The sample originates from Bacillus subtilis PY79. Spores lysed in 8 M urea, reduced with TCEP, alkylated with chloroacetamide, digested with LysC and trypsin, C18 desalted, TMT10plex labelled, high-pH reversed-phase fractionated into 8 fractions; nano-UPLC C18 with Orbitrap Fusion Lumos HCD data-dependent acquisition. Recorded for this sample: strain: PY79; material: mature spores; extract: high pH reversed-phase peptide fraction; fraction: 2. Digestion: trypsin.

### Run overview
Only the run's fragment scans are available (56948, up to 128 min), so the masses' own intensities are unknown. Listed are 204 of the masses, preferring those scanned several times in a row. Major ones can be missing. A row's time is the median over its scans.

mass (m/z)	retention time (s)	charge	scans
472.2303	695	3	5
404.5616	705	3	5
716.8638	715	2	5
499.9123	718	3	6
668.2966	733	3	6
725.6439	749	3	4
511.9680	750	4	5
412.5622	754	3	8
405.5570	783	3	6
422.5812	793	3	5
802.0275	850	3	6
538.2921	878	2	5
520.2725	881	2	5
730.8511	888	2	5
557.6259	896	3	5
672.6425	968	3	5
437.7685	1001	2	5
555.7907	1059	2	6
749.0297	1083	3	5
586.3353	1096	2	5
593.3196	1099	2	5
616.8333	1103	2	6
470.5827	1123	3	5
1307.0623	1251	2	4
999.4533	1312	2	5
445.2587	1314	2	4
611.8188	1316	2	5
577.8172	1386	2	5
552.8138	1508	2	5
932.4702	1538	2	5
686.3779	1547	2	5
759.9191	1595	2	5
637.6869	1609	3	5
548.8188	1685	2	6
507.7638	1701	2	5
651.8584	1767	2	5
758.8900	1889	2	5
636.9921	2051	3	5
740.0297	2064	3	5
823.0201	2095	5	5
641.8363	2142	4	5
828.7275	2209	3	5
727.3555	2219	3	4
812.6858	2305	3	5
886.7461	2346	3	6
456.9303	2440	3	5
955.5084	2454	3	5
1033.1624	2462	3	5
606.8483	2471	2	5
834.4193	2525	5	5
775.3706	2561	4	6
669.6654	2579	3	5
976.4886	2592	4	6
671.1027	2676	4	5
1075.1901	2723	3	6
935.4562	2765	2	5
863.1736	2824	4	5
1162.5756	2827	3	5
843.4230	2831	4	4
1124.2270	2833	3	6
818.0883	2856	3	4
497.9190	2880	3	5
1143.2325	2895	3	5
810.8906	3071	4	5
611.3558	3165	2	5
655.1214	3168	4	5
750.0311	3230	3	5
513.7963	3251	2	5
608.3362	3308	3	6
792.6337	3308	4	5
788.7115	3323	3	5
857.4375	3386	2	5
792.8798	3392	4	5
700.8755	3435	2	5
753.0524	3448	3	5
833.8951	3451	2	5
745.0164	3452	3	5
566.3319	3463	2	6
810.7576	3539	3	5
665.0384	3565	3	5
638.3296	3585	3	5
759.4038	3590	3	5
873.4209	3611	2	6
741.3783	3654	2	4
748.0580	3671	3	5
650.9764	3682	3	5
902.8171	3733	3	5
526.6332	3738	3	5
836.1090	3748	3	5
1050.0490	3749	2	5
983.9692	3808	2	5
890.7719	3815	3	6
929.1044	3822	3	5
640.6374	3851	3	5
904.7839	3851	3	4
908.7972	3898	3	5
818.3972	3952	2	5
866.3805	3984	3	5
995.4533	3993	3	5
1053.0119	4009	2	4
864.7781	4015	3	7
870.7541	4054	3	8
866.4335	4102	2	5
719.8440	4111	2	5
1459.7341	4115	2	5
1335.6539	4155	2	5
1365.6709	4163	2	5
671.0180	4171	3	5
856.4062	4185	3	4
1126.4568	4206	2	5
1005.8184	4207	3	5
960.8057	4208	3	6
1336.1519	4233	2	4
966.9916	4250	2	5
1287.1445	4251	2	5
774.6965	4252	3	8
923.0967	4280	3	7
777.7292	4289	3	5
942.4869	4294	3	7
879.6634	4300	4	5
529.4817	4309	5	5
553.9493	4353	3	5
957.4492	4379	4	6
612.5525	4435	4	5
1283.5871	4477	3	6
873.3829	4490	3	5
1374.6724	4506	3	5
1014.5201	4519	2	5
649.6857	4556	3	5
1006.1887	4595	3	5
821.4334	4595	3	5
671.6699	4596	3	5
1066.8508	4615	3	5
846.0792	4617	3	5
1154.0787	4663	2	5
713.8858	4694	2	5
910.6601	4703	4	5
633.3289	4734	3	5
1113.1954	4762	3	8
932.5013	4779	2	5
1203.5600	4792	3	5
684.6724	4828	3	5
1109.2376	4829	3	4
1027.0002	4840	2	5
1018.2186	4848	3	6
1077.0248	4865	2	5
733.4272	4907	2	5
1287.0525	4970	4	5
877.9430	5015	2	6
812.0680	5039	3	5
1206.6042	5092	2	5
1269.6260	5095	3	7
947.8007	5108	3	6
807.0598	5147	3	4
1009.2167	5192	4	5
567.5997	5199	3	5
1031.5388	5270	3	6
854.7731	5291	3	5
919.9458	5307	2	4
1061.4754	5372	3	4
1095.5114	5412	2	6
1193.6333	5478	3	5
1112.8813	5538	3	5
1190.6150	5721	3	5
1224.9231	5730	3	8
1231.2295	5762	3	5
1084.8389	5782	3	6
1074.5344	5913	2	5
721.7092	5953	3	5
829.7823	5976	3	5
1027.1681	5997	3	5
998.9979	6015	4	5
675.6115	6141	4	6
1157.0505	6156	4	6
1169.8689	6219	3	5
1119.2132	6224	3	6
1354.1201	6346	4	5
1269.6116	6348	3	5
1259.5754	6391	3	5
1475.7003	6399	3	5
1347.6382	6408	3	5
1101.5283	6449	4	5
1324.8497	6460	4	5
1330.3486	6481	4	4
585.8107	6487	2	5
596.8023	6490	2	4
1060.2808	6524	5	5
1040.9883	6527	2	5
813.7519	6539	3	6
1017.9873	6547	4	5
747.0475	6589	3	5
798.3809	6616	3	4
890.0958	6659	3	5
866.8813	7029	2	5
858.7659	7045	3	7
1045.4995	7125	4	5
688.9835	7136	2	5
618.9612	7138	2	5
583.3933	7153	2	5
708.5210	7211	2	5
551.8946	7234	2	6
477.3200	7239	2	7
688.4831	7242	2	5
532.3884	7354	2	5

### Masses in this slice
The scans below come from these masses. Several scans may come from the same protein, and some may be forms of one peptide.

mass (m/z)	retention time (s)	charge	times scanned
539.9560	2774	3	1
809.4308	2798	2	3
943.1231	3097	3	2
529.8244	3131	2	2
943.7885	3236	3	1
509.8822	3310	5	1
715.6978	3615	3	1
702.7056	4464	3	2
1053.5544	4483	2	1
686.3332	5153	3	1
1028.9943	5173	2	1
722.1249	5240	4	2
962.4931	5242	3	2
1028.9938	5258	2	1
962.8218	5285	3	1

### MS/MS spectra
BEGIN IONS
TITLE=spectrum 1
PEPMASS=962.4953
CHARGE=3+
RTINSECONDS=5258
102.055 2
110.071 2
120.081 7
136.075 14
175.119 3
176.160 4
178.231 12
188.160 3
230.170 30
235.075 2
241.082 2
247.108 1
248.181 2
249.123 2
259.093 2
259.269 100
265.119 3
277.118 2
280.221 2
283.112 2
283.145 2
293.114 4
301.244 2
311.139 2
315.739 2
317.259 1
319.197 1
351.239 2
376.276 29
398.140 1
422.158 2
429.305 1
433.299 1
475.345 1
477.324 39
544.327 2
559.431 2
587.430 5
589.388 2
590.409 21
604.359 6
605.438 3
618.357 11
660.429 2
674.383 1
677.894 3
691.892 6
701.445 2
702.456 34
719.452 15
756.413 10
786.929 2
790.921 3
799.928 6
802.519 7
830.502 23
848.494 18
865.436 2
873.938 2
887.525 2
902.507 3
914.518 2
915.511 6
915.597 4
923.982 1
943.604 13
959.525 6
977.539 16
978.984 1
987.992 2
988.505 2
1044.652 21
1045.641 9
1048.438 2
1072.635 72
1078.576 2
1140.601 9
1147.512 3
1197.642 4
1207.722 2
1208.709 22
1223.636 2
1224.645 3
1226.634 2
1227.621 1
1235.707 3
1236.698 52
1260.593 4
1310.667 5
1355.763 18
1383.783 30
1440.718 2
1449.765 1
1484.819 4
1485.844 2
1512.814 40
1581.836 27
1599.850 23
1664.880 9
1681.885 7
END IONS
Marked peaks:
- b5, 1072.635
- y2, 477.324
- tag ion, 230.170
- y1, 376.276
- b9-NH3, 1581.836
- a5, 1044.652
- y3, 590.409
- y5, 848.494
- y6, 977.539
- y4, 719.452
- imm. Y, 136.075
- b4, 943.604
- b6^2, 618.357
- b8^2, 756.413
- y7, 1140.601
- b10-CH4SO, 1681.885
- a3, 802.519
- imm. F, 120.081
- b9^2, 799.928
- b7^2, 691.892
- y6-H2O, 959.525
- b1, 587.430
- y9-CH4SO, 1310.667
- b9-H2O^2, 790.921
- y8-CH4SO 13C, 1224.645
- b6, 1235.707
- y4-H2O, 701.445
- y8-CH4SO, 1223.636
- internal YEE, 422.158
- b2^2, 351.239
- imm. E, 102.055
- a1, 559.431
- internal SM(ox)Y, 398.140
Proposed sequence: (tmt)-K(tmt)NELEYFESM(ox)YEEEITK(tmt)
Confidence: very high, 99%

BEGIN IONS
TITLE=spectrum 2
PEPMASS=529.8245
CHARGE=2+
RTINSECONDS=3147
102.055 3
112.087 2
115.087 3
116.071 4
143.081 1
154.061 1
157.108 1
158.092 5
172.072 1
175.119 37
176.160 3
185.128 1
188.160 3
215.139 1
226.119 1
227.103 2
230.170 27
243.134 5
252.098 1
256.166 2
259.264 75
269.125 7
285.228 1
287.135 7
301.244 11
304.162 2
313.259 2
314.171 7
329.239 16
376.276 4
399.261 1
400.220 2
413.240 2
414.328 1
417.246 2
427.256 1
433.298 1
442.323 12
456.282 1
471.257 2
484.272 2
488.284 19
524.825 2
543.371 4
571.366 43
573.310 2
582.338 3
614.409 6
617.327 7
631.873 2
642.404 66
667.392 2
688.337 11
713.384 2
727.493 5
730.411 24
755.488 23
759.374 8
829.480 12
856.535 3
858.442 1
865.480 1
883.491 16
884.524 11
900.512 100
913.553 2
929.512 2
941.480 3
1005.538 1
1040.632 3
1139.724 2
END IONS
Marked peaks:
- b4, 642.404
- b3, 571.366
- y1, 175.119
- tag ion, 230.170
- y6, 730.411
- b5, 755.488
- y4, 488.284
- b1, 329.239
- b2, 442.323
- a1, 301.244
- b6, 884.524
- internal LEA, 314.171
- y5, 617.327
- y2-NH3, 287.135
- a4, 614.409
- a5, 727.493
- internal LE, 243.134
- y1-NH3, 158.092
- a3, 543.371
- a6, 856.535
- imm. E, 102.055
- y2, 304.162
- y3-NH3, 400.220
- imm. R-NH3, 112.087
- y3, 417.246
- y4-NH3, 471.257
- y6-NH3, 713.384
- a2, 414.328
- internal AI, 185.128
- internal LE-CO, 215.139
- internal LEAI, 427.256
- y1-H2O, 157.108
Proposed sequence: (tmt)-VLEAIER
Confidence: very high, 99%

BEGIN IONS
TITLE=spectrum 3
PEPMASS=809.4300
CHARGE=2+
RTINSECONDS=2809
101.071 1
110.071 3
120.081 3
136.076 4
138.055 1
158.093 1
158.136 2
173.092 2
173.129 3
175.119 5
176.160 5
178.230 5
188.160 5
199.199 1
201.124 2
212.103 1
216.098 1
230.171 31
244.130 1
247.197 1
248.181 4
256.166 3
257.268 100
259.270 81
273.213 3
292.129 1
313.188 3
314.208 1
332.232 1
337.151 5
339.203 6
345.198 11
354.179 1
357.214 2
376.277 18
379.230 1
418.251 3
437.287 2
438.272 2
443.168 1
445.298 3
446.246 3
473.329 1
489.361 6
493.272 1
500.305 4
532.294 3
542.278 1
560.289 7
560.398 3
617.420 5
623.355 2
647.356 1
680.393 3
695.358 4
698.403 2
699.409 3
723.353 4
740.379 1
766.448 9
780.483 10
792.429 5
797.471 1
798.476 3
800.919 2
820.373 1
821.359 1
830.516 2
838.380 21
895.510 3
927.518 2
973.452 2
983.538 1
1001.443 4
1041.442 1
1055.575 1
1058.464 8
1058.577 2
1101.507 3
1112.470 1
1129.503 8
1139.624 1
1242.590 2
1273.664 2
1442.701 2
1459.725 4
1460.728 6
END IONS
Marked peaks:
- tag ion, 230.171
- b5, 838.380
- y1, 376.277
- b1, 345.198
- y5, 780.483
- b7, 1058.464
- b8, 1129.503
- b3, 560.289
- y2, 489.361
- y4, 617.420
- a4, 695.358
- b6, 1001.443
- b4, 723.353
- imm. Y, 136.076
- b2, 446.246
- y6, 895.510
- a8, 1101.507
- a2, 418.251
- y3, 560.398
- a3, 532.294
- b9, 1242.590
- y9, 1273.664
- y7, 1058.577
- parent-NH3^2, 800.919
- a6, 973.452
- b5-NH3, 821.359
- b5-H2O, 820.373
- internal YGA, 292.129
- b7-NH3, 1041.442
- b8-NH3, 1112.470
- b3-H2O, 542.278
Proposed sequence: (tmt)-DTNYDYGAIK(tmt)
Confidence: very high, 99%

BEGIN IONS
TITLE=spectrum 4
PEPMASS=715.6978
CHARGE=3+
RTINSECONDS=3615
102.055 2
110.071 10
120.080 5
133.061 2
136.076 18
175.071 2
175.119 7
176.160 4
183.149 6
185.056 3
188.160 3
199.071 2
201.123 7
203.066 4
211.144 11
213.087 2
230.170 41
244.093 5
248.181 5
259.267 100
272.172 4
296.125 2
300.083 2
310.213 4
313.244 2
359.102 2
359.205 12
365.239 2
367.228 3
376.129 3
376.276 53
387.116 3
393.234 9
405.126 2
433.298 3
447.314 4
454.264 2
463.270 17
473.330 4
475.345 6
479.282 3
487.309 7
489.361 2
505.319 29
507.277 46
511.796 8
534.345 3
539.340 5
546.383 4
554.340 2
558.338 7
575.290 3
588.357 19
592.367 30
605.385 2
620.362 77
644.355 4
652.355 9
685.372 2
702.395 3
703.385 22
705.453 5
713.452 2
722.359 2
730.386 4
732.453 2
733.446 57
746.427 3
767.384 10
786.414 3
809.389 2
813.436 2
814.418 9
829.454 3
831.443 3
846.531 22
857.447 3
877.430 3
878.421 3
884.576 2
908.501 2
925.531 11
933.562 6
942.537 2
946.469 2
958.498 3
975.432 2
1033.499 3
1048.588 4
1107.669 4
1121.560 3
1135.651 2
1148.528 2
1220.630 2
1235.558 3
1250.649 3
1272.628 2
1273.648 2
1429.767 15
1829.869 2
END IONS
Marked peaks:
- b3, 620.362
- b4, 733.446
- y1, 376.276
- b2, 507.277
- tag ion, 230.170
- a3, 592.367
- y2, 505.319
- y4-CH4SO, 703.385
- b5, 846.531
- y3-CH4SO, 588.357
- imm. Y, 136.076
- y4, 767.384
- y3, 652.355
- b1, 393.234
- y2-H2O, 487.309
- internal LS, 201.123
- b6, 933.562
- internal DQ, 244.093
- a4, 705.453
- b7, 1048.588
- internal SN(deam), 203.066
- a2, 479.282
- y5-NH3, 878.421
- y5-H2O, 877.430
- b9, 1250.649
- y5-CH4SO, 831.443
- y7-CH4SO, 1033.499
- internal SN(deam)-H2O, 185.056
- y9-CH4SO, 1235.558
- y6-CH4SO, 946.469
- a1, 365.239
- internal SN(deam)-CO, 175.071
- internal SN(deam)SD, 405.126
- y8-CH4SO, 1148.528
- imm. E, 102.055
Proposed sequence: (tmt)-YNIILSN(deam)SDQN(deam)M(ox)EK(tmt)
Confidence: very high, 99%

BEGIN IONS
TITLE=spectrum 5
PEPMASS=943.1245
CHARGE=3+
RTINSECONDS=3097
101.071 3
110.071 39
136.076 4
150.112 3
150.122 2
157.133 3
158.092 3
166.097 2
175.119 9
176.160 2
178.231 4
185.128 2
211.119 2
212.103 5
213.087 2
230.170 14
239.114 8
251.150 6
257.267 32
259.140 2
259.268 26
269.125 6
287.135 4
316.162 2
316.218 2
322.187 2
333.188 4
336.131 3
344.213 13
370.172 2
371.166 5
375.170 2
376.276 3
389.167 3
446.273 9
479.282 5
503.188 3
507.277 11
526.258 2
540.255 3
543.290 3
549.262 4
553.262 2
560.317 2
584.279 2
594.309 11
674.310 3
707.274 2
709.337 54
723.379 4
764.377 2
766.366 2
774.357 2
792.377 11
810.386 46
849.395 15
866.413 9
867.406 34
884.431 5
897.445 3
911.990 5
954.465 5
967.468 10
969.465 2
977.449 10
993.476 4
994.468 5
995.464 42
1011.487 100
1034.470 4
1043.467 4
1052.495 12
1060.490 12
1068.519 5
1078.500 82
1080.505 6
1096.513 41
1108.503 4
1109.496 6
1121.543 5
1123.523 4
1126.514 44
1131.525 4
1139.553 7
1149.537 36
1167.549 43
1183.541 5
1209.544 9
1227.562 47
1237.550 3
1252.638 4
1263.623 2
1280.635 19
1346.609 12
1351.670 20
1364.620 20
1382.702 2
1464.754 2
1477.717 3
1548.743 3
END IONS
Marked peaks:
- y10, 1011.487
- b8-H2O, 1078.500
- b4, 709.337
- b5, 810.386
- b9, 1167.549
- b7, 995.464
- b8, 1096.513
- imm. H, 110.071
- b9-H2O, 1149.537
- b6, 867.406
- b11, 1351.670
- b10, 1280.635
- b6-H2O, 849.395
- tag ion, 230.170
- b1, 344.213
- y13-NH3, 1346.609
- b2, 507.277
- b3, 594.309
- b5-H2O, 792.377
- a7, 967.468
- b7-H2O, 977.449
- y1, 175.119
- y4, 446.273
- y12-NH3, 1209.544
- internal HT, 239.114
- a9, 1139.553
- internal TGQ-H2O, 269.125
- internal IH, 251.150
- a8, 1068.519
- y9, 954.465
- a2, 479.282
- y10-NH3, 994.468
- y11-NH3, 1108.503
- internal TGQ, 287.135
- y6, 723.379
- y3, 333.188
- y10-H2O, 993.476
- a10, 1252.638
- imm. Y, 136.076
- internal AI-CO, 157.133
- y8, 897.445
- y5-NH3, 543.290
- imm. Q, 101.071
- y1-NH3, 158.092
- internal AIH, 322.187
- internal AI, 185.128
- b12, 1464.754
- y3-NH3, 316.162
- y5, 560.317
- a1, 316.218
- internal HT-CO, 211.119
- y2-NH3, 259.140
Proposed sequence: (tmt)-NYSDTGQTAIAIHTNGGSSYNLGTR
Confidence: high, 90%

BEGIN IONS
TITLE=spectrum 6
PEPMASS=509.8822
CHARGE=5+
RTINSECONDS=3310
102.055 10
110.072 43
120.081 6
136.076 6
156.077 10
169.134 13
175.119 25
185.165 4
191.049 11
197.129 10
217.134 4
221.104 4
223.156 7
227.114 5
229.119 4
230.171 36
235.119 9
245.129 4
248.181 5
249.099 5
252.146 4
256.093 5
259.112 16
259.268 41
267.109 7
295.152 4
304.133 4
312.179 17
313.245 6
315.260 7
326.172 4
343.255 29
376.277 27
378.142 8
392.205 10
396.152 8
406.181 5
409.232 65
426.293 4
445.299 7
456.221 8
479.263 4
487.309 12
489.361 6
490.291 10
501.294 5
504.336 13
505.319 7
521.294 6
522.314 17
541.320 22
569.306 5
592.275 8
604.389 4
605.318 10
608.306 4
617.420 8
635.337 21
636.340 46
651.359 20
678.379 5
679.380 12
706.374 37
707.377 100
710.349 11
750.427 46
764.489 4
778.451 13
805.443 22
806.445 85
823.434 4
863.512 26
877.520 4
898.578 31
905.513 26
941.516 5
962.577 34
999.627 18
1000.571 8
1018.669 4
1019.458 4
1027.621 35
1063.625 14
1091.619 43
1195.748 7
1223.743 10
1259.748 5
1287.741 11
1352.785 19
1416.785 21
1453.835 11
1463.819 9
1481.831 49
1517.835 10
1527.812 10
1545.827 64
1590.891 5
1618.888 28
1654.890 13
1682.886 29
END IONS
Marked peaks:
- y3, 409.232
- b9, 1545.827
- b9-CH4SO, 1481.831
- y6, 750.427
- b5, 1091.619
- imm. H, 110.072
- tag ion, 230.171
- b5-CH4SO, 1027.621
- b4, 962.577
- b4-CH4SO, 898.578
- b10, 1682.886
- b1, 343.255
- b10-CH4SO, 1618.888
- y7, 863.512
- y1, 175.119
- b3-CH4SO, 541.320
- b8, 1416.785
- y5, 651.359
- b8-CH4SO, 1352.785
- y2, 312.179
- y4, 522.314
- a5, 1063.625
- a10, 1654.890
- b7, 1287.741
- b2, 490.291
- b9-H2O, 1527.812
- b7-CH4SO, 1223.743
- b3, 605.318
- imm. E, 102.055
- y3-NH3, 392.205
- a9, 1517.835
- internal EEH, 396.152
- y8, 1000.571
- internal PVEEH, 592.275
- internal EEH-H2O, 378.142
- a1, 315.260
- a7, 1259.748
- y2-NH3, 295.152
- b2-CH4SO, 426.293
- internal EHIV, 479.263
- internal EPV, 326.172
Proposed sequence: (tmt)-LM(ox)N(deam)K(tmt)EPVEEHIVELPHR
Confidence: very high, 99%

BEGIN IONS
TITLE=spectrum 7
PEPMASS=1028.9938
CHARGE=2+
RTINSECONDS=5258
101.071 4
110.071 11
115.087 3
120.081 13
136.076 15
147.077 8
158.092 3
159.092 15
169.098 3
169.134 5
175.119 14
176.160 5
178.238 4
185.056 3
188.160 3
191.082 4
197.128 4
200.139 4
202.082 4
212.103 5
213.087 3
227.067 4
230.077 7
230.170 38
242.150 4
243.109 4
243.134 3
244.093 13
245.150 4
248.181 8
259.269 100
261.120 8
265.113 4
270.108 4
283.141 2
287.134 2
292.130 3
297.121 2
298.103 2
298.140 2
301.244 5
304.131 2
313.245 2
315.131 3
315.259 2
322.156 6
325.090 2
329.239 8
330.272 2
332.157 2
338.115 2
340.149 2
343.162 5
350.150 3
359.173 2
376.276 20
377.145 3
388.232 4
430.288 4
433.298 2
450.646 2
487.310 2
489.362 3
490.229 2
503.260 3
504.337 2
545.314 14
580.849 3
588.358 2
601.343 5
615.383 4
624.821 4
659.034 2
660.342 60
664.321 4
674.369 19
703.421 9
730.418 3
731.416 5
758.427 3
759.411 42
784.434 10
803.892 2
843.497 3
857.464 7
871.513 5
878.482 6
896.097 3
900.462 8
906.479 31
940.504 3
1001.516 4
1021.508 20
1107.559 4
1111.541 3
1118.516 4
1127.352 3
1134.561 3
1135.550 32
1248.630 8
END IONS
Marked peaks:
- b4, 660.342
- b5, 759.411
- tag ion, 230.170
- b8, 1135.550
- b6, 906.479
- b7, 1021.508
- imm. Y, 136.076
- imm. W, 159.092
- b3, 545.314
- imm. F, 120.081
- y2-NH3, 244.093
- b1, 329.239
- y1, 147.077
- y2, 261.120
- b9, 1248.630
- a6, 878.482
- a5, 731.416
- internal N(deam)NI, 343.162
- a1, 301.244
- imm. Q, 101.071
- a8, 1107.559
- y2-H2O, 243.109
- b8-NH3, 1118.516
- b2, 430.288
- internal FN(deam)N, 377.145
- y3-NH3, 315.131
- internal FN(deam)NI, 490.229
- y3, 332.157
Proposed sequence: (tmt)-VTN(deam)DVFN(deam)NIQYWANQ
Confidence: very high, 98%

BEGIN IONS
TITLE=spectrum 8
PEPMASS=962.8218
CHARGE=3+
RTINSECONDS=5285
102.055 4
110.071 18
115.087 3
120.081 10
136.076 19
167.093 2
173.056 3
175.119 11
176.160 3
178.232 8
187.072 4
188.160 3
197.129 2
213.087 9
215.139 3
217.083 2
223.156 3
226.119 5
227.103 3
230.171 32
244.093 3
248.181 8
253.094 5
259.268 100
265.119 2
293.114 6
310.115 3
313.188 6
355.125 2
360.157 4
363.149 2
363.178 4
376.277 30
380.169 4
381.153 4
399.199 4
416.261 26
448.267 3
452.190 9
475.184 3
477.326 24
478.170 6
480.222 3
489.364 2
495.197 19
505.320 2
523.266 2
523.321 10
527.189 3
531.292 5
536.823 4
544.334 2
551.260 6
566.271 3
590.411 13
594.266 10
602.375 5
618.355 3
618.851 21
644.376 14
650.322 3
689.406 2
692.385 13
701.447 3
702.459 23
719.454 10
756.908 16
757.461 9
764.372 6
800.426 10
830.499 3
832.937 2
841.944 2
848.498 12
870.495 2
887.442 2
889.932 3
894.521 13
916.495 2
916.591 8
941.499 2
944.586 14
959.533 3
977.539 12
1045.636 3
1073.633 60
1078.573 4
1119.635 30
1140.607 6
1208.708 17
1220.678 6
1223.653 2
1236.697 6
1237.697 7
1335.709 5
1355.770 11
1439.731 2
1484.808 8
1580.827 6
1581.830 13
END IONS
Against scan 1, this peptide measures about 0.98 Da heavier. Shared peaks include that scan's y1, y2, y3, y4, y5, y6 and y7. Moved by the same mass, divided by the ion's charge: scan 1's b4 to 944.586, b5 to 1073.633, b6 to 1236.697, b6^2 to 618.851, b7^2 to 692.385.
Marked peaks:
- b5, 1073.633
- tag ion, 230.171
- y1, 376.277
- y2, 477.326
- b2, 702.459
- b6^2, 618.851
- imm. Y, 136.076
- b8^2, 756.908
- b4, 944.586
- b9-H2O, 1581.830
- y3, 590.411
- b7^2, 692.385
- y5, 848.498
- y6, 977.539
- y4, 719.454
- imm. F, 120.081
- b9^2, 800.426
- a4, 916.591
- b6 13C, 1237.697
- y7, 1140.607
- b6, 1236.697
- imm. E, 102.055
- y4-H2O, 701.447
- a5, 1045.636
- y6-H2O, 959.533
- parent-CH4SO^3, 941.499
Proposed sequence: (tmt)-K(tmt)N(deam)ELEYFESM(ox)YEEEITK(tmt)
Confidence: very high, 99%

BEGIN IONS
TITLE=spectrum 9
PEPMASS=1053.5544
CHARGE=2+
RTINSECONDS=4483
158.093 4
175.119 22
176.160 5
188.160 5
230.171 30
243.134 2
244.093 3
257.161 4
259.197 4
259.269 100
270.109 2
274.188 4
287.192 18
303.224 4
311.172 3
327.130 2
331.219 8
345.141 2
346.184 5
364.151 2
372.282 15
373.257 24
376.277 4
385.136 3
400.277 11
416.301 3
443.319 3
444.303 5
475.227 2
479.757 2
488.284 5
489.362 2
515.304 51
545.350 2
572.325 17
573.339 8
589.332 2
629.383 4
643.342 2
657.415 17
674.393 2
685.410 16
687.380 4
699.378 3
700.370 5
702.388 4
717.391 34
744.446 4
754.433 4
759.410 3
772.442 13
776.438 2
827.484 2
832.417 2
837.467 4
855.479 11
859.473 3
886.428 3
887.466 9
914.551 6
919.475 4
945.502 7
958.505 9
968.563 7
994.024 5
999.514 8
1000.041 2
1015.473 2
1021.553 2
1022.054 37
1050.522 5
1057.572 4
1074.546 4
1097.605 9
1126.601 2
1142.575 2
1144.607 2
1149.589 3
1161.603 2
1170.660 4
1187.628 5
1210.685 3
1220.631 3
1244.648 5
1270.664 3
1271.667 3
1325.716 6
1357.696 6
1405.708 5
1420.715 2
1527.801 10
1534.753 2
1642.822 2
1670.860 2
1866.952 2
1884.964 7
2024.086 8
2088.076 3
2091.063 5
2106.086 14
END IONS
Marked peaks:
- b3, 515.304
- y6, 717.391
- tag ion, 230.171
- y3, 373.257
- y1, 175.119
- b1, 287.192
- a5, 657.415
- b4, 572.325
- b5, 685.410
- a2, 372.282
- parent, 2106.086
- b6, 772.442
- b7-CH4SO, 855.479
- b2, 400.277
- y14-CH4SO, 1527.801
- b9-CH4SO, 1097.605
- b8-CH4SO, 968.563
- y8, 945.502
- y12-CH4SO, 1357.696
- b11-CH4SO, 1325.716
- y6-NH3, 700.370
- y4, 488.284
- y10, 1187.628
- a1, 259.197
- a6, 744.446
- y2-NH3, 257.161
- b6-H2O, 754.433
- y9, 1074.546
- y1-NH3, 158.093
- y2, 274.188
- b7, 919.475
- y6-H2O, 699.378
- y11-CH4SO 13C, 1271.667
- b10-CH4SO, 1210.685
- y11-CH4SO, 1270.664
- y7, 832.417
- internal DQT, 345.141
- y15-CH4SO, 1642.822
- b9, 1161.603
- parent-CH4SO^2, 1021.553
- internal DQT-H2O, 327.130
- y5, 589.332
Proposed sequence: (tmt)-GIDGISM(ox)IELDQTDVVR
Confidence: very high, 99%
Likely interfering peptide: (tmt)-TLEEGQAVSFEIVEGNR (2+, m/z 1054.05): y3 346.184, b2 444.303, y4 475.227, y6 687.380, b4 702.388, b5 759.410, b6 887.466, b7 958.505, y9 1050.522, b8 1057.572, b9 1144.607, y10 1149.589, y11 1220.631, y13 1405.708, b11 1420.715, y14 1534.753

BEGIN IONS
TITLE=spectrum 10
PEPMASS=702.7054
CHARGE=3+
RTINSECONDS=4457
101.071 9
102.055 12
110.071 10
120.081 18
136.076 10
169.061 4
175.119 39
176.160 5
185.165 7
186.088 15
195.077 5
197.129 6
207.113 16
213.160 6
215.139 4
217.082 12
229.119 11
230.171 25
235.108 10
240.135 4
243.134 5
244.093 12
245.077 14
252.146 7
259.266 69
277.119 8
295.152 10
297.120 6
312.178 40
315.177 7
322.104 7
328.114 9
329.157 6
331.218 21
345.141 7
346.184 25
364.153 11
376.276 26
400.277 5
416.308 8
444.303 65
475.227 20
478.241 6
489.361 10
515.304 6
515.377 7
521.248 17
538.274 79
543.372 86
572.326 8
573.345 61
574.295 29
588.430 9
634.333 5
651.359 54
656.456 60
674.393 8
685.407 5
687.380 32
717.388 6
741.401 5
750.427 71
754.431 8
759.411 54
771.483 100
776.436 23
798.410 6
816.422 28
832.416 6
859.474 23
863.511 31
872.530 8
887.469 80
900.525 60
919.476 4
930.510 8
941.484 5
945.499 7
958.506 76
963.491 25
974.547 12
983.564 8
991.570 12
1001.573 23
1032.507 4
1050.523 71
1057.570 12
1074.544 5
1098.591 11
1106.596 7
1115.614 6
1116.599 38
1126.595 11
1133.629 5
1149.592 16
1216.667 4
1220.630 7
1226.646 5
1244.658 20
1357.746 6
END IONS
Same neutral mass as scan 9, at another charge and at about the same time. Shared peaks include scan 9's b4, b5, b7, y1, y6, y7, y8 and y9.
Marked peaks:
- y1, 175.119
- tag ion, 230.171
- imm. E, 102.055
- imm. Q, 101.071
- b4, 572.326
- b6-H2O, 754.431
- y8, 945.499
- y7, 832.416
- b3, 515.304
- y6, 717.388
- b5, 685.407
- y9, 1074.544
- b2, 400.277
- b7, 919.476
Proposed sequence: (tmt)-GIDGISM(ox)IELDQTDVVR
Confidence: high, 90%
Likely interfering peptide: (tmt)-TIVLDETDQLVLPEHR (3+, m/z 703.05): y2 312.178, b2 444.303, y4 538.274, b3 543.372, y5 651.359, b4 656.456, y6 750.427, b5 771.483, y7 863.511, b6 900.525, y8 991.570, b7 1001.573, y9 1106.596, b8 1116.599, b9 1244.658, b10 1357.746

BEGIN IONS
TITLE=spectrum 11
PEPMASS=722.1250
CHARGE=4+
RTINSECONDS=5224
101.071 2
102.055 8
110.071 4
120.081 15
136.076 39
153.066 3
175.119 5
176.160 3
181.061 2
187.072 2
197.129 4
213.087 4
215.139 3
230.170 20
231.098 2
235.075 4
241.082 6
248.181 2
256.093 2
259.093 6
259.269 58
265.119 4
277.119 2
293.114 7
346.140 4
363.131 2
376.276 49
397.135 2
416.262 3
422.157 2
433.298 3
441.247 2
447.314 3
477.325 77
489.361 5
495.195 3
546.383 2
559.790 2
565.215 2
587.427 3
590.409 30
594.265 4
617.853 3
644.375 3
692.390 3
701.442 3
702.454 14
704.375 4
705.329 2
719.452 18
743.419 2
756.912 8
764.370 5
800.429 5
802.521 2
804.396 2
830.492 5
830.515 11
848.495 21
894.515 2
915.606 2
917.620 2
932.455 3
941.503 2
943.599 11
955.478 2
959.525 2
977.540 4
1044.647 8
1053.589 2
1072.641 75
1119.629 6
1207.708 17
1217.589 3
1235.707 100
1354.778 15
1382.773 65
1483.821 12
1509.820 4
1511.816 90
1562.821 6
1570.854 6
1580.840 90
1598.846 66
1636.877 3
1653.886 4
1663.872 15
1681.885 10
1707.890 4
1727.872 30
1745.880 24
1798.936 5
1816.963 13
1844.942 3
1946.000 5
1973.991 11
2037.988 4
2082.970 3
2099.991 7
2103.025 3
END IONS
Same neutral mass as scan 1, at another charge. The peaks in common include scan 1's b5, b6, y1, y2, y3, y4, y5 and y6.
Marked peaks:
- b6, 1235.707
- b9-H2O, 1580.840
- b8, 1511.816
- y2, 477.325
- b5, 1072.641
- b9, 1598.846
- b7, 1382.773
- y1, 376.276
- imm. Y, 136.076
- y3, 590.409
- b10-H2O, 1727.872
- b10, 1745.880
- y5, 848.495
- tag ion, 230.170
- y4, 719.452
- a6, 1207.708
- a7, 1354.778
- imm. F, 120.081
- a8, 1483.821
- b12-CH4SO, 1973.991
- b3, 830.515
- b4, 943.599
- b10-CH4SO, 1681.885
- a5, 1044.647
- imm. E, 102.055
- internal EY, 293.114
- internal EE, 259.093
- internal EE-H2O, 241.082
- a9, 1570.854
- y6, 977.540
- internal EY-CO, 265.119
- internal IT-H2O, 197.129
- b12, 2037.988
- internal SM(ox), 235.075
- y4-H2O, 701.442
- b1, 587.427
- internal IT, 215.139
- b11-CH4SO, 1844.942
- b13-CH4SO, 2103.025
- internal FE, 277.119
- a4, 915.606
- internal EE-CO, 231.098
- y6-H2O, 959.525
- internal YEE, 422.157
- a3, 802.521
Proposed sequence: (tmt)-K(tmt)NELEYFESM(ox)YEEEITK(tmt)
Confidence: very high, 99%

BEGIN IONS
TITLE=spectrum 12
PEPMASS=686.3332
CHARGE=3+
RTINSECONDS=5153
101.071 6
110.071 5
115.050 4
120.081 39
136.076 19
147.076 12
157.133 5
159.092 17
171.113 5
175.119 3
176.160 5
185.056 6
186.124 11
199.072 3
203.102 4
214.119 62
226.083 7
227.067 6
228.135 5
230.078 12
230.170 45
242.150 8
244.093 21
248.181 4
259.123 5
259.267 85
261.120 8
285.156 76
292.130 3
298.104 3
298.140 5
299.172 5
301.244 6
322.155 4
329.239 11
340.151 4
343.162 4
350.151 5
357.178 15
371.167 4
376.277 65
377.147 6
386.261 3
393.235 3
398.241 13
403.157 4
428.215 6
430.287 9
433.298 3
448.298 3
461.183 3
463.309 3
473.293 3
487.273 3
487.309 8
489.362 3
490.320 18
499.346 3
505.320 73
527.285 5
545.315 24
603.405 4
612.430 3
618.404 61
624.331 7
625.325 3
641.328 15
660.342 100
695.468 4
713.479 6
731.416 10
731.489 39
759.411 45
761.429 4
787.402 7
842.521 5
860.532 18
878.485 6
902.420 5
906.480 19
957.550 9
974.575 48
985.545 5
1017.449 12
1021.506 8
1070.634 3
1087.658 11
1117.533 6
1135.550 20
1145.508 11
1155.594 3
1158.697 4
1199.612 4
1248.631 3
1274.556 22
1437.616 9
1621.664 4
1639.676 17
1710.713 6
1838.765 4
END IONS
Same neutral mass as scan 7, in a different charge state, but 2 min earlier. Shared peaks include that scan's b4, b5, b6, b7, b8, b9, y1 and y2.
Marked peaks:
- b4, 660.342
- b5, 759.411
- tag ion, 230.170
- imm. F, 120.081
- b3, 545.315
- y2-NH3, 244.093
- b8, 1135.550
- imm. Y, 136.076
- b6, 906.480
- imm. W, 159.092
- y1, 147.076
- b1, 329.239
- a5, 731.416
- b2, 430.287
- b7, 1021.506
- y2, 261.120
- a6, 878.485
- imm. Q, 101.071
- b8-H2O, 1117.533
- internal FN(deam)N, 377.147
- a1, 301.244
- internal N(deam)NI, 343.162
- b9, 1248.631
Proposed sequence: (tmt)-VTN(deam)DVFN(deam)NIQYWANQ
Confidence: high, 95%
Could also be: (tmt)-VTN(deam)DVFNN(deam)IQYWANQ, very low, 5%
Positional isomers that this scan does not fully resolve.

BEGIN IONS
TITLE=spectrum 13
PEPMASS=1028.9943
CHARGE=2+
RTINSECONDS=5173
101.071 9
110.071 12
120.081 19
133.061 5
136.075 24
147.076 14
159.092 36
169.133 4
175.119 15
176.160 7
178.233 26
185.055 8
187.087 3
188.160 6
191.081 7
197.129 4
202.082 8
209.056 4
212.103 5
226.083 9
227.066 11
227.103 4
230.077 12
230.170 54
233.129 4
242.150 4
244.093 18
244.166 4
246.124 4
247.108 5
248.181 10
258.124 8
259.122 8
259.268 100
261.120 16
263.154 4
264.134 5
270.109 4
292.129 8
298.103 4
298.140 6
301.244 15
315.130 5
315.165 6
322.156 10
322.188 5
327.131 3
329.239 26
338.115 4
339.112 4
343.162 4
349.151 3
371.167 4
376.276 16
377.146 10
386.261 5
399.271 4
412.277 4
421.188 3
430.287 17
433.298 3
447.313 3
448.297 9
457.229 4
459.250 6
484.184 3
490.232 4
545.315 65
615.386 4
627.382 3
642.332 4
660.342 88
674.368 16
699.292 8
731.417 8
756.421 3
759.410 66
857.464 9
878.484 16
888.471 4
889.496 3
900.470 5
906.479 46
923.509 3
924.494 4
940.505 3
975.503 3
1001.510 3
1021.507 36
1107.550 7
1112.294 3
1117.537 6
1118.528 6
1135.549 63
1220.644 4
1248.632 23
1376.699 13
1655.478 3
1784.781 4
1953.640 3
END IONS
Same precursor as scan 7. The peaks in common include scan 7's b4, b5, b6, b7, b8, b9, y1 and y2.
Marked peaks:
- b4, 660.342
- b5, 759.410
- b3, 545.315
- b8, 1135.549
- tag ion, 230.170
- b6, 906.479
- imm. W, 159.092
- b7, 1021.507
- b1, 329.239
- imm. Y, 136.075
- b9, 1248.632
- imm. F, 120.081
- y2-NH3, 244.093
- b2, 430.287
- a6, 878.484
- y2, 261.120
- a1, 301.244
- y1, 147.076
- b10, 1376.699
- internal N(deam)N, 230.077
- internal FN(deam)N, 377.146
- imm. Q, 101.071
- internal WA, 258.124
- internal N(deam)N-CO, 202.082
- a5, 731.417
- internal QY, 292.129
- a8, 1107.550
- b8-NH3, 1118.528
- b8-H2O, 1117.537
- y3-NH3, 315.130
- internal QY-CO, 264.134
- internal IQ, 242.150
- a9, 1220.644
- internal FN(deam)NI, 490.232
- b4-H2O, 642.332
- b6-H2O, 888.471
- b2-H2O, 412.277
- internal N(deam)NI, 343.162
- internal YWA, 421.188
Proposed sequence: (tmt)-VTN(deam)DVFN(deam)NIQYWANQ
Confidence: very high, 98%

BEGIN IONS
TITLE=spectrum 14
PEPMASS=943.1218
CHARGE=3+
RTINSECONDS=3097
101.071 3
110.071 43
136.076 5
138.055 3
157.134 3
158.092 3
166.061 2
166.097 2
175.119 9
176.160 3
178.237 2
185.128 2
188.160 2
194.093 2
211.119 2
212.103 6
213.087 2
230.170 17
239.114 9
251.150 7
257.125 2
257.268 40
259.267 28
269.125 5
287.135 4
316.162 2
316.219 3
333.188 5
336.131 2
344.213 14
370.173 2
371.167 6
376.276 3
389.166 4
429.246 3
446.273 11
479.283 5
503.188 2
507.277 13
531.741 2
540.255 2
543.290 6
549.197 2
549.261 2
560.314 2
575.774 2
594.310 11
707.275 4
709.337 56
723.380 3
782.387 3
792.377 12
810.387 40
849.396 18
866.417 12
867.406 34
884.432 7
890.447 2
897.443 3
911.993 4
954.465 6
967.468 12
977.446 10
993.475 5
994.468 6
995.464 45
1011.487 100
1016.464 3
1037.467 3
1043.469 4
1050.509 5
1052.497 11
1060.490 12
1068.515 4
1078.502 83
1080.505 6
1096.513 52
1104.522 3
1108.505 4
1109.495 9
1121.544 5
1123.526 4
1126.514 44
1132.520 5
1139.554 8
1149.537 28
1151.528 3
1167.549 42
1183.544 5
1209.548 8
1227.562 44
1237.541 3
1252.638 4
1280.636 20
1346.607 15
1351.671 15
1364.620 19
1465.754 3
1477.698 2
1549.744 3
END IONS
The same precursor as scan 5 and at about the same time. Recurring here: scan 5's y1, y3, y4, y5, y6, y8, y9 and y10.
Marked peaks:
- y10, 1011.487
- b8-H2O, 1078.502
- b4, 709.337
- b8, 1096.513
- b7, 995.464
- imm. H, 110.071
- b9, 1167.549
- b5, 810.387
- b6, 867.406
- b9-H2O, 1149.537
- b10, 1280.636
- b6-H2O, 849.396
- tag ion, 230.170
- y13-NH3, 1346.607
- b11, 1351.671
- b1, 344.213
- b2, 507.277
- b5-H2O, 792.377
- a7, 967.468
- b3, 594.310
- y4, 446.273
- b7-H2O, 977.446
- y1, 175.119
- internal HT, 239.114
- a9, 1139.554
- y12-NH3, 1209.548
- internal IH, 251.150
- y9, 954.465
- y5-NH3, 543.290
- y10-NH3, 994.468
- internal TGQ-H2O, 269.125
- y3, 333.188
- a2, 479.283
- imm. Y, 136.076
- y10-H2O, 993.475
- y11-NH3, 1108.505
- a8, 1068.515
- internal TGQ, 287.135
- a10, 1252.638
- y8, 897.443
- y1-NH3, 158.092
- y6, 723.380
- internal AI-CO, 157.134
- imm. Q, 101.071
- a1, 316.219
- a5, 782.387
- y4-NH3, 429.246
- internal HT-CO, 211.119
- y5, 560.314
- internal AI, 185.128
- y3-NH3, 316.162
Proposed sequence: (tmt)-NYSDTGQTAIAIHTNGGSSYNLGTR
Confidence: high, 90%

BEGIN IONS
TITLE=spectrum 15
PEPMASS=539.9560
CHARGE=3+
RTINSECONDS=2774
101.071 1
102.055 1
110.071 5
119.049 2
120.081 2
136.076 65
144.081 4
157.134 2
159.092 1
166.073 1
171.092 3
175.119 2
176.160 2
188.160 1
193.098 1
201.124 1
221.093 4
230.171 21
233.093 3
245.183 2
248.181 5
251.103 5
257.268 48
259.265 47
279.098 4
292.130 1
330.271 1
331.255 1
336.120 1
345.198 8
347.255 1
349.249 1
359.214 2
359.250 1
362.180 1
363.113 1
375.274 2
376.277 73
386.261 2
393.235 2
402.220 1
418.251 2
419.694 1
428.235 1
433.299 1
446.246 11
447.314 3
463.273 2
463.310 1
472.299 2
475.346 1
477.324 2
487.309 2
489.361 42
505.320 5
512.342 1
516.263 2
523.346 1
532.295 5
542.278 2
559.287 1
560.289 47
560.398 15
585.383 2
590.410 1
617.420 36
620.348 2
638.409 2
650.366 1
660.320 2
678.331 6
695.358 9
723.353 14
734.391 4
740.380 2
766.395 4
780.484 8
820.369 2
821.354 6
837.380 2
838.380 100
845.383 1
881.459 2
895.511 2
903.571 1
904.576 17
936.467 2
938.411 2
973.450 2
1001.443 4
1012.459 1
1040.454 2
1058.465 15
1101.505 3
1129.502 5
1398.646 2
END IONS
The same neutral mass as scan 3, at another charge. Shared peaks include scan 3's b7, b8, y1, y2, y3, y4, y5 and y6.
Marked peaks:
- b5, 838.380
- y1, 376.277
- imm. Y, 136.076
- b3, 560.289
- y2, 489.361
- y4, 617.420
- tag ion, 230.171
- y3, 560.398
- b7, 1058.465
- b4, 723.353
- b2, 446.246
- a4, 695.358
- y5, 780.484
- b1, 345.198
- b5-NH3, 821.354
- a3, 532.295
- b8, 1129.502
- internal YD-CO, 251.103
- internal YD, 279.098
- b6, 1001.443
- internal YG, 221.093
- a8, 1101.505
- y6, 895.511
- a6, 973.450
- a2, 418.251
- y2^2, 245.183
- b7-H2O, 1040.454
- b5-H2O, 820.369
- b3-H2O, 542.278
- internal YGA, 292.130
- internal DYG, 336.120
- internal YG-CO, 193.098
- b2-H2O, 428.235
- y1-NH3, 359.250
Proposed sequence: (tmt)-DTNYDYGAIK(tmt)
Confidence: very high, 99%

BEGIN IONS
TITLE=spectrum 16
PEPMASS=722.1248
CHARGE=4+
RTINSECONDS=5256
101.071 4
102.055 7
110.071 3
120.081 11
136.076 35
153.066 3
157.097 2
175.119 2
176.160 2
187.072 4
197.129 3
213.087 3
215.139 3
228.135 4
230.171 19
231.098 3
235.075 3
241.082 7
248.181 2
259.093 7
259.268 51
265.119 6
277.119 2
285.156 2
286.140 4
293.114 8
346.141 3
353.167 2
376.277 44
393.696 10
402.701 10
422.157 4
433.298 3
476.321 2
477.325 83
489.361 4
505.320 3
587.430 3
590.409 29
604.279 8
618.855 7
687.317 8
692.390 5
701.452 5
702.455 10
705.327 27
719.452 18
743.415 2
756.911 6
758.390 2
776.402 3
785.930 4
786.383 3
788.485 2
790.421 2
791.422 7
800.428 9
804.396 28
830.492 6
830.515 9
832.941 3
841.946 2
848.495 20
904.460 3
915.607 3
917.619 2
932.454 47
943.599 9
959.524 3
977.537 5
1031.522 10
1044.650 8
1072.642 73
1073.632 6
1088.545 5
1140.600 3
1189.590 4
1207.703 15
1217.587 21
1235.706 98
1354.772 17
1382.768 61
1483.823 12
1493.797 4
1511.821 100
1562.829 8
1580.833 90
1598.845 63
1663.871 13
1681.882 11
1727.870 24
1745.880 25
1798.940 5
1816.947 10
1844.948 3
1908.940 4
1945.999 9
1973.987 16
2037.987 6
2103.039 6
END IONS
The same precursor as scan 11. The peaks in common include scan 11's b10, b12, y1, y2, y3, y4, y5 and y6.
Marked peaks:
- b8, 1511.821
- b6, 1235.706
- b9-H2O, 1580.833
- y2, 477.325
- b5, 1072.642
- b9, 1598.845
- b7, 1382.768
- y1, 376.277
- imm. Y, 136.076
- y3, 590.409
- b10, 1745.880
- b10-H2O, 1727.870
- y5, 848.495
- tag ion, 230.171
- y4, 719.452
- a7, 1354.772
- b12-CH4SO, 1973.987
- a6, 1207.703
- a8, 1483.823
- imm. F, 120.081
- b10-CH4SO, 1681.882
- b3, 830.515
- b4, 943.599
- a5, 1044.650
- internal EY, 293.114
- imm. E, 102.055
- b9-NH3^2, 791.422
- internal EE-H2O, 241.082
- internal EE, 259.093
- b13-CH4SO, 2103.039
- b12, 2037.987
- internal EY-CO, 265.119
- y6, 977.537
- b11, 1908.940
- b8-H2O, 1493.797
- internal YEE, 422.157
- b11-CH4SO, 1844.948
- internal IT-H2O, 197.129
- internal EE-CO, 231.098
- y7, 1140.600
- a4, 915.607
- internal IT, 215.139
- internal SM(ox), 235.075
- y6-H2O, 959.524
- b1, 587.430
- internal FE, 277.119
Proposed sequence: (tmt)-K(tmt)NELEYFESM(ox)YEEEITK(tmt)
Confidence: very high, 99%

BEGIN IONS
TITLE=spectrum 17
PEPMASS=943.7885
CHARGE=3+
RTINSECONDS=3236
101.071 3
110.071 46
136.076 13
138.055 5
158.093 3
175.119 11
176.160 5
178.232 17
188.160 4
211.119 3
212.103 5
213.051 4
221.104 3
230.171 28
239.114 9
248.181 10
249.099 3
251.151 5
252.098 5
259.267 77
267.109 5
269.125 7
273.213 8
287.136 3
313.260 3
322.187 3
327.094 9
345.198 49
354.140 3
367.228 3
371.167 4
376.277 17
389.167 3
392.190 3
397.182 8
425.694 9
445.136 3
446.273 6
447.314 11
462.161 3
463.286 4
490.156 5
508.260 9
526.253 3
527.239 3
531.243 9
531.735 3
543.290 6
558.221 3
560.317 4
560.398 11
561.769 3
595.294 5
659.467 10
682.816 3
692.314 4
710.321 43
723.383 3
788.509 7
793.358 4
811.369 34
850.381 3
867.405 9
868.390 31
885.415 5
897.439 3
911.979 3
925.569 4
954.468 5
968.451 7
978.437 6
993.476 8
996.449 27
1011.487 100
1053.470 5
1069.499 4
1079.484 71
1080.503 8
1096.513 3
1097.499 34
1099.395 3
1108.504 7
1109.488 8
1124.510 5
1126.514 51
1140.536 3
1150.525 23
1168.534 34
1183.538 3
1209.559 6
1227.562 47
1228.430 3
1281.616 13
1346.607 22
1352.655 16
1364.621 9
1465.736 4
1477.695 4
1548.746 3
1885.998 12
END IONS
Relative to scan 5, this peptide measures about 1.99 Da heavier. Recurring here: that scan's y1, y4, y5, y6, y8, y9 and y10.
Marked peaks:
- y10, 1011.487
- b8-H2O, 1079.484
- y11, 1126.514
- b1, 345.198
- y12, 1227.562
- imm. H, 110.071
- b4, 710.321
- b9, 1168.534
- b8, 1097.499
- b5, 811.369
- b6, 868.390
- tag ion, 230.171
- b7, 996.449
- b9-H2O, 1150.525
- y13-H2O, 1346.607
- b11, 1352.655
- imm. Y, 136.076
- b10, 1281.616
- y1, 175.119
- b2, 508.260
- y13, 1364.621
- internal HT, 239.114
- y10-H2O, 993.476
- y11-NH3, 1109.488
- y11-H2O, 1108.504
- a7, 968.451
- internal TGQ-H2O, 269.125
- y4, 446.273
- y5-NH3, 543.290
- b7-H2O, 978.437
- y12-H2O, 1209.559
- b3, 595.294
- internal IH, 251.151
- y9, 954.468
- b12, 1465.736
- y14, 1477.695
- b5-H2O, 793.358
- b4-H2O, 692.314
- y5, 560.317
- a8, 1069.499
- a9, 1140.536
- y1-NH3, 158.093
- y8, 897.439
- y15, 1548.746
- internal HTN(deam), 354.140
- internal TGQ, 287.136
- internal AIH, 322.187
- b6-H2O, 850.381
- imm. Q, 101.071
- y6, 723.383
- b21-H2O^2, 1183.538
- y13^2, 682.816
- internal HT-H2O, 221.104
- internal HT-CO, 211.119
Proposed sequence: (tmt)-N(deam)YSDTGQTAIAIHTN(deam)GGSSYNLGTR
Confidence: very high, 99%

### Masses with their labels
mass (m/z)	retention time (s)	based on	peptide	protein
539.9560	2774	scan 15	(tmt)-DTNYDYGAIK(tmt)	mpr
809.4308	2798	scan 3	(tmt)-DTNYDYGAIK(tmt)	mpr
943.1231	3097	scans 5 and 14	(tmt)-NYSDTGQTAIAIHTNGGSSYNLGTR	mpr
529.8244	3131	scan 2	(tmt)-VLEAIER	ccpA
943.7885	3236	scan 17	(tmt)-N(deam)YSDTGQTAIAIHTN(deam)GGSSYNLGTR	mpr
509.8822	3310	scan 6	(tmt)-LM(ox)N(deam)K(tmt)EPVEEHIVELPHR	ccpA
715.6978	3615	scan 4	(tmt)-YNIILSN(deam)SDQN(deam)M(ox)EK(tmt)	ccpA
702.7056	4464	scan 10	(tmt)-GIDGISM(ox)IELDQTDVVR	phoH
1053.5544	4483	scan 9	(tmt)-GIDGISM(ox)IELDQTDVVR	phoH
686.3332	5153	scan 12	(tmt)-VTN(deam)DVFN(deam)NIQYWANQ (site uncertain)	mpr
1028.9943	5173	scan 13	(tmt)-VTN(deam)DVFN(deam)NIQYWANQ	mpr
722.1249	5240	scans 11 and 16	(tmt)-K(tmt)NELEYFESM(ox)YEEEITK(tmt)	phoH
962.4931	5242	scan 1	(tmt)-K(tmt)NELEYFESM(ox)YEEEITK(tmt)	phoH
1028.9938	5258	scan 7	(tmt)-VTN(deam)DVFN(deam)NIQYWANQ	mpr
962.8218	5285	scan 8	(tmt)-K(tmt)N(deam)ELEYFESM(ox)YEEEITK(tmt)	phoH

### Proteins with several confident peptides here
- Scans 1, 8, 9, 10, 11 and 16: 2 peptides of PhoH-like protein (phoH, P46343). These scans cover residues 90-106 and 288-304 of its 319 residues.
- Scans 2, 4 and 6: 3 peptides of Catabolite control protein A (ccpA, P25144). These scans cover residues 38-44, 92-105 and 309-325 of its 334 residues.
- Scans 3, 5, 7, 12, 13, 14, 15 and 17: 3 peptides of Extracellular metalloprotease (mpr, P39790). These scans cover residues 191-200 and 274-313 of its 313 residues.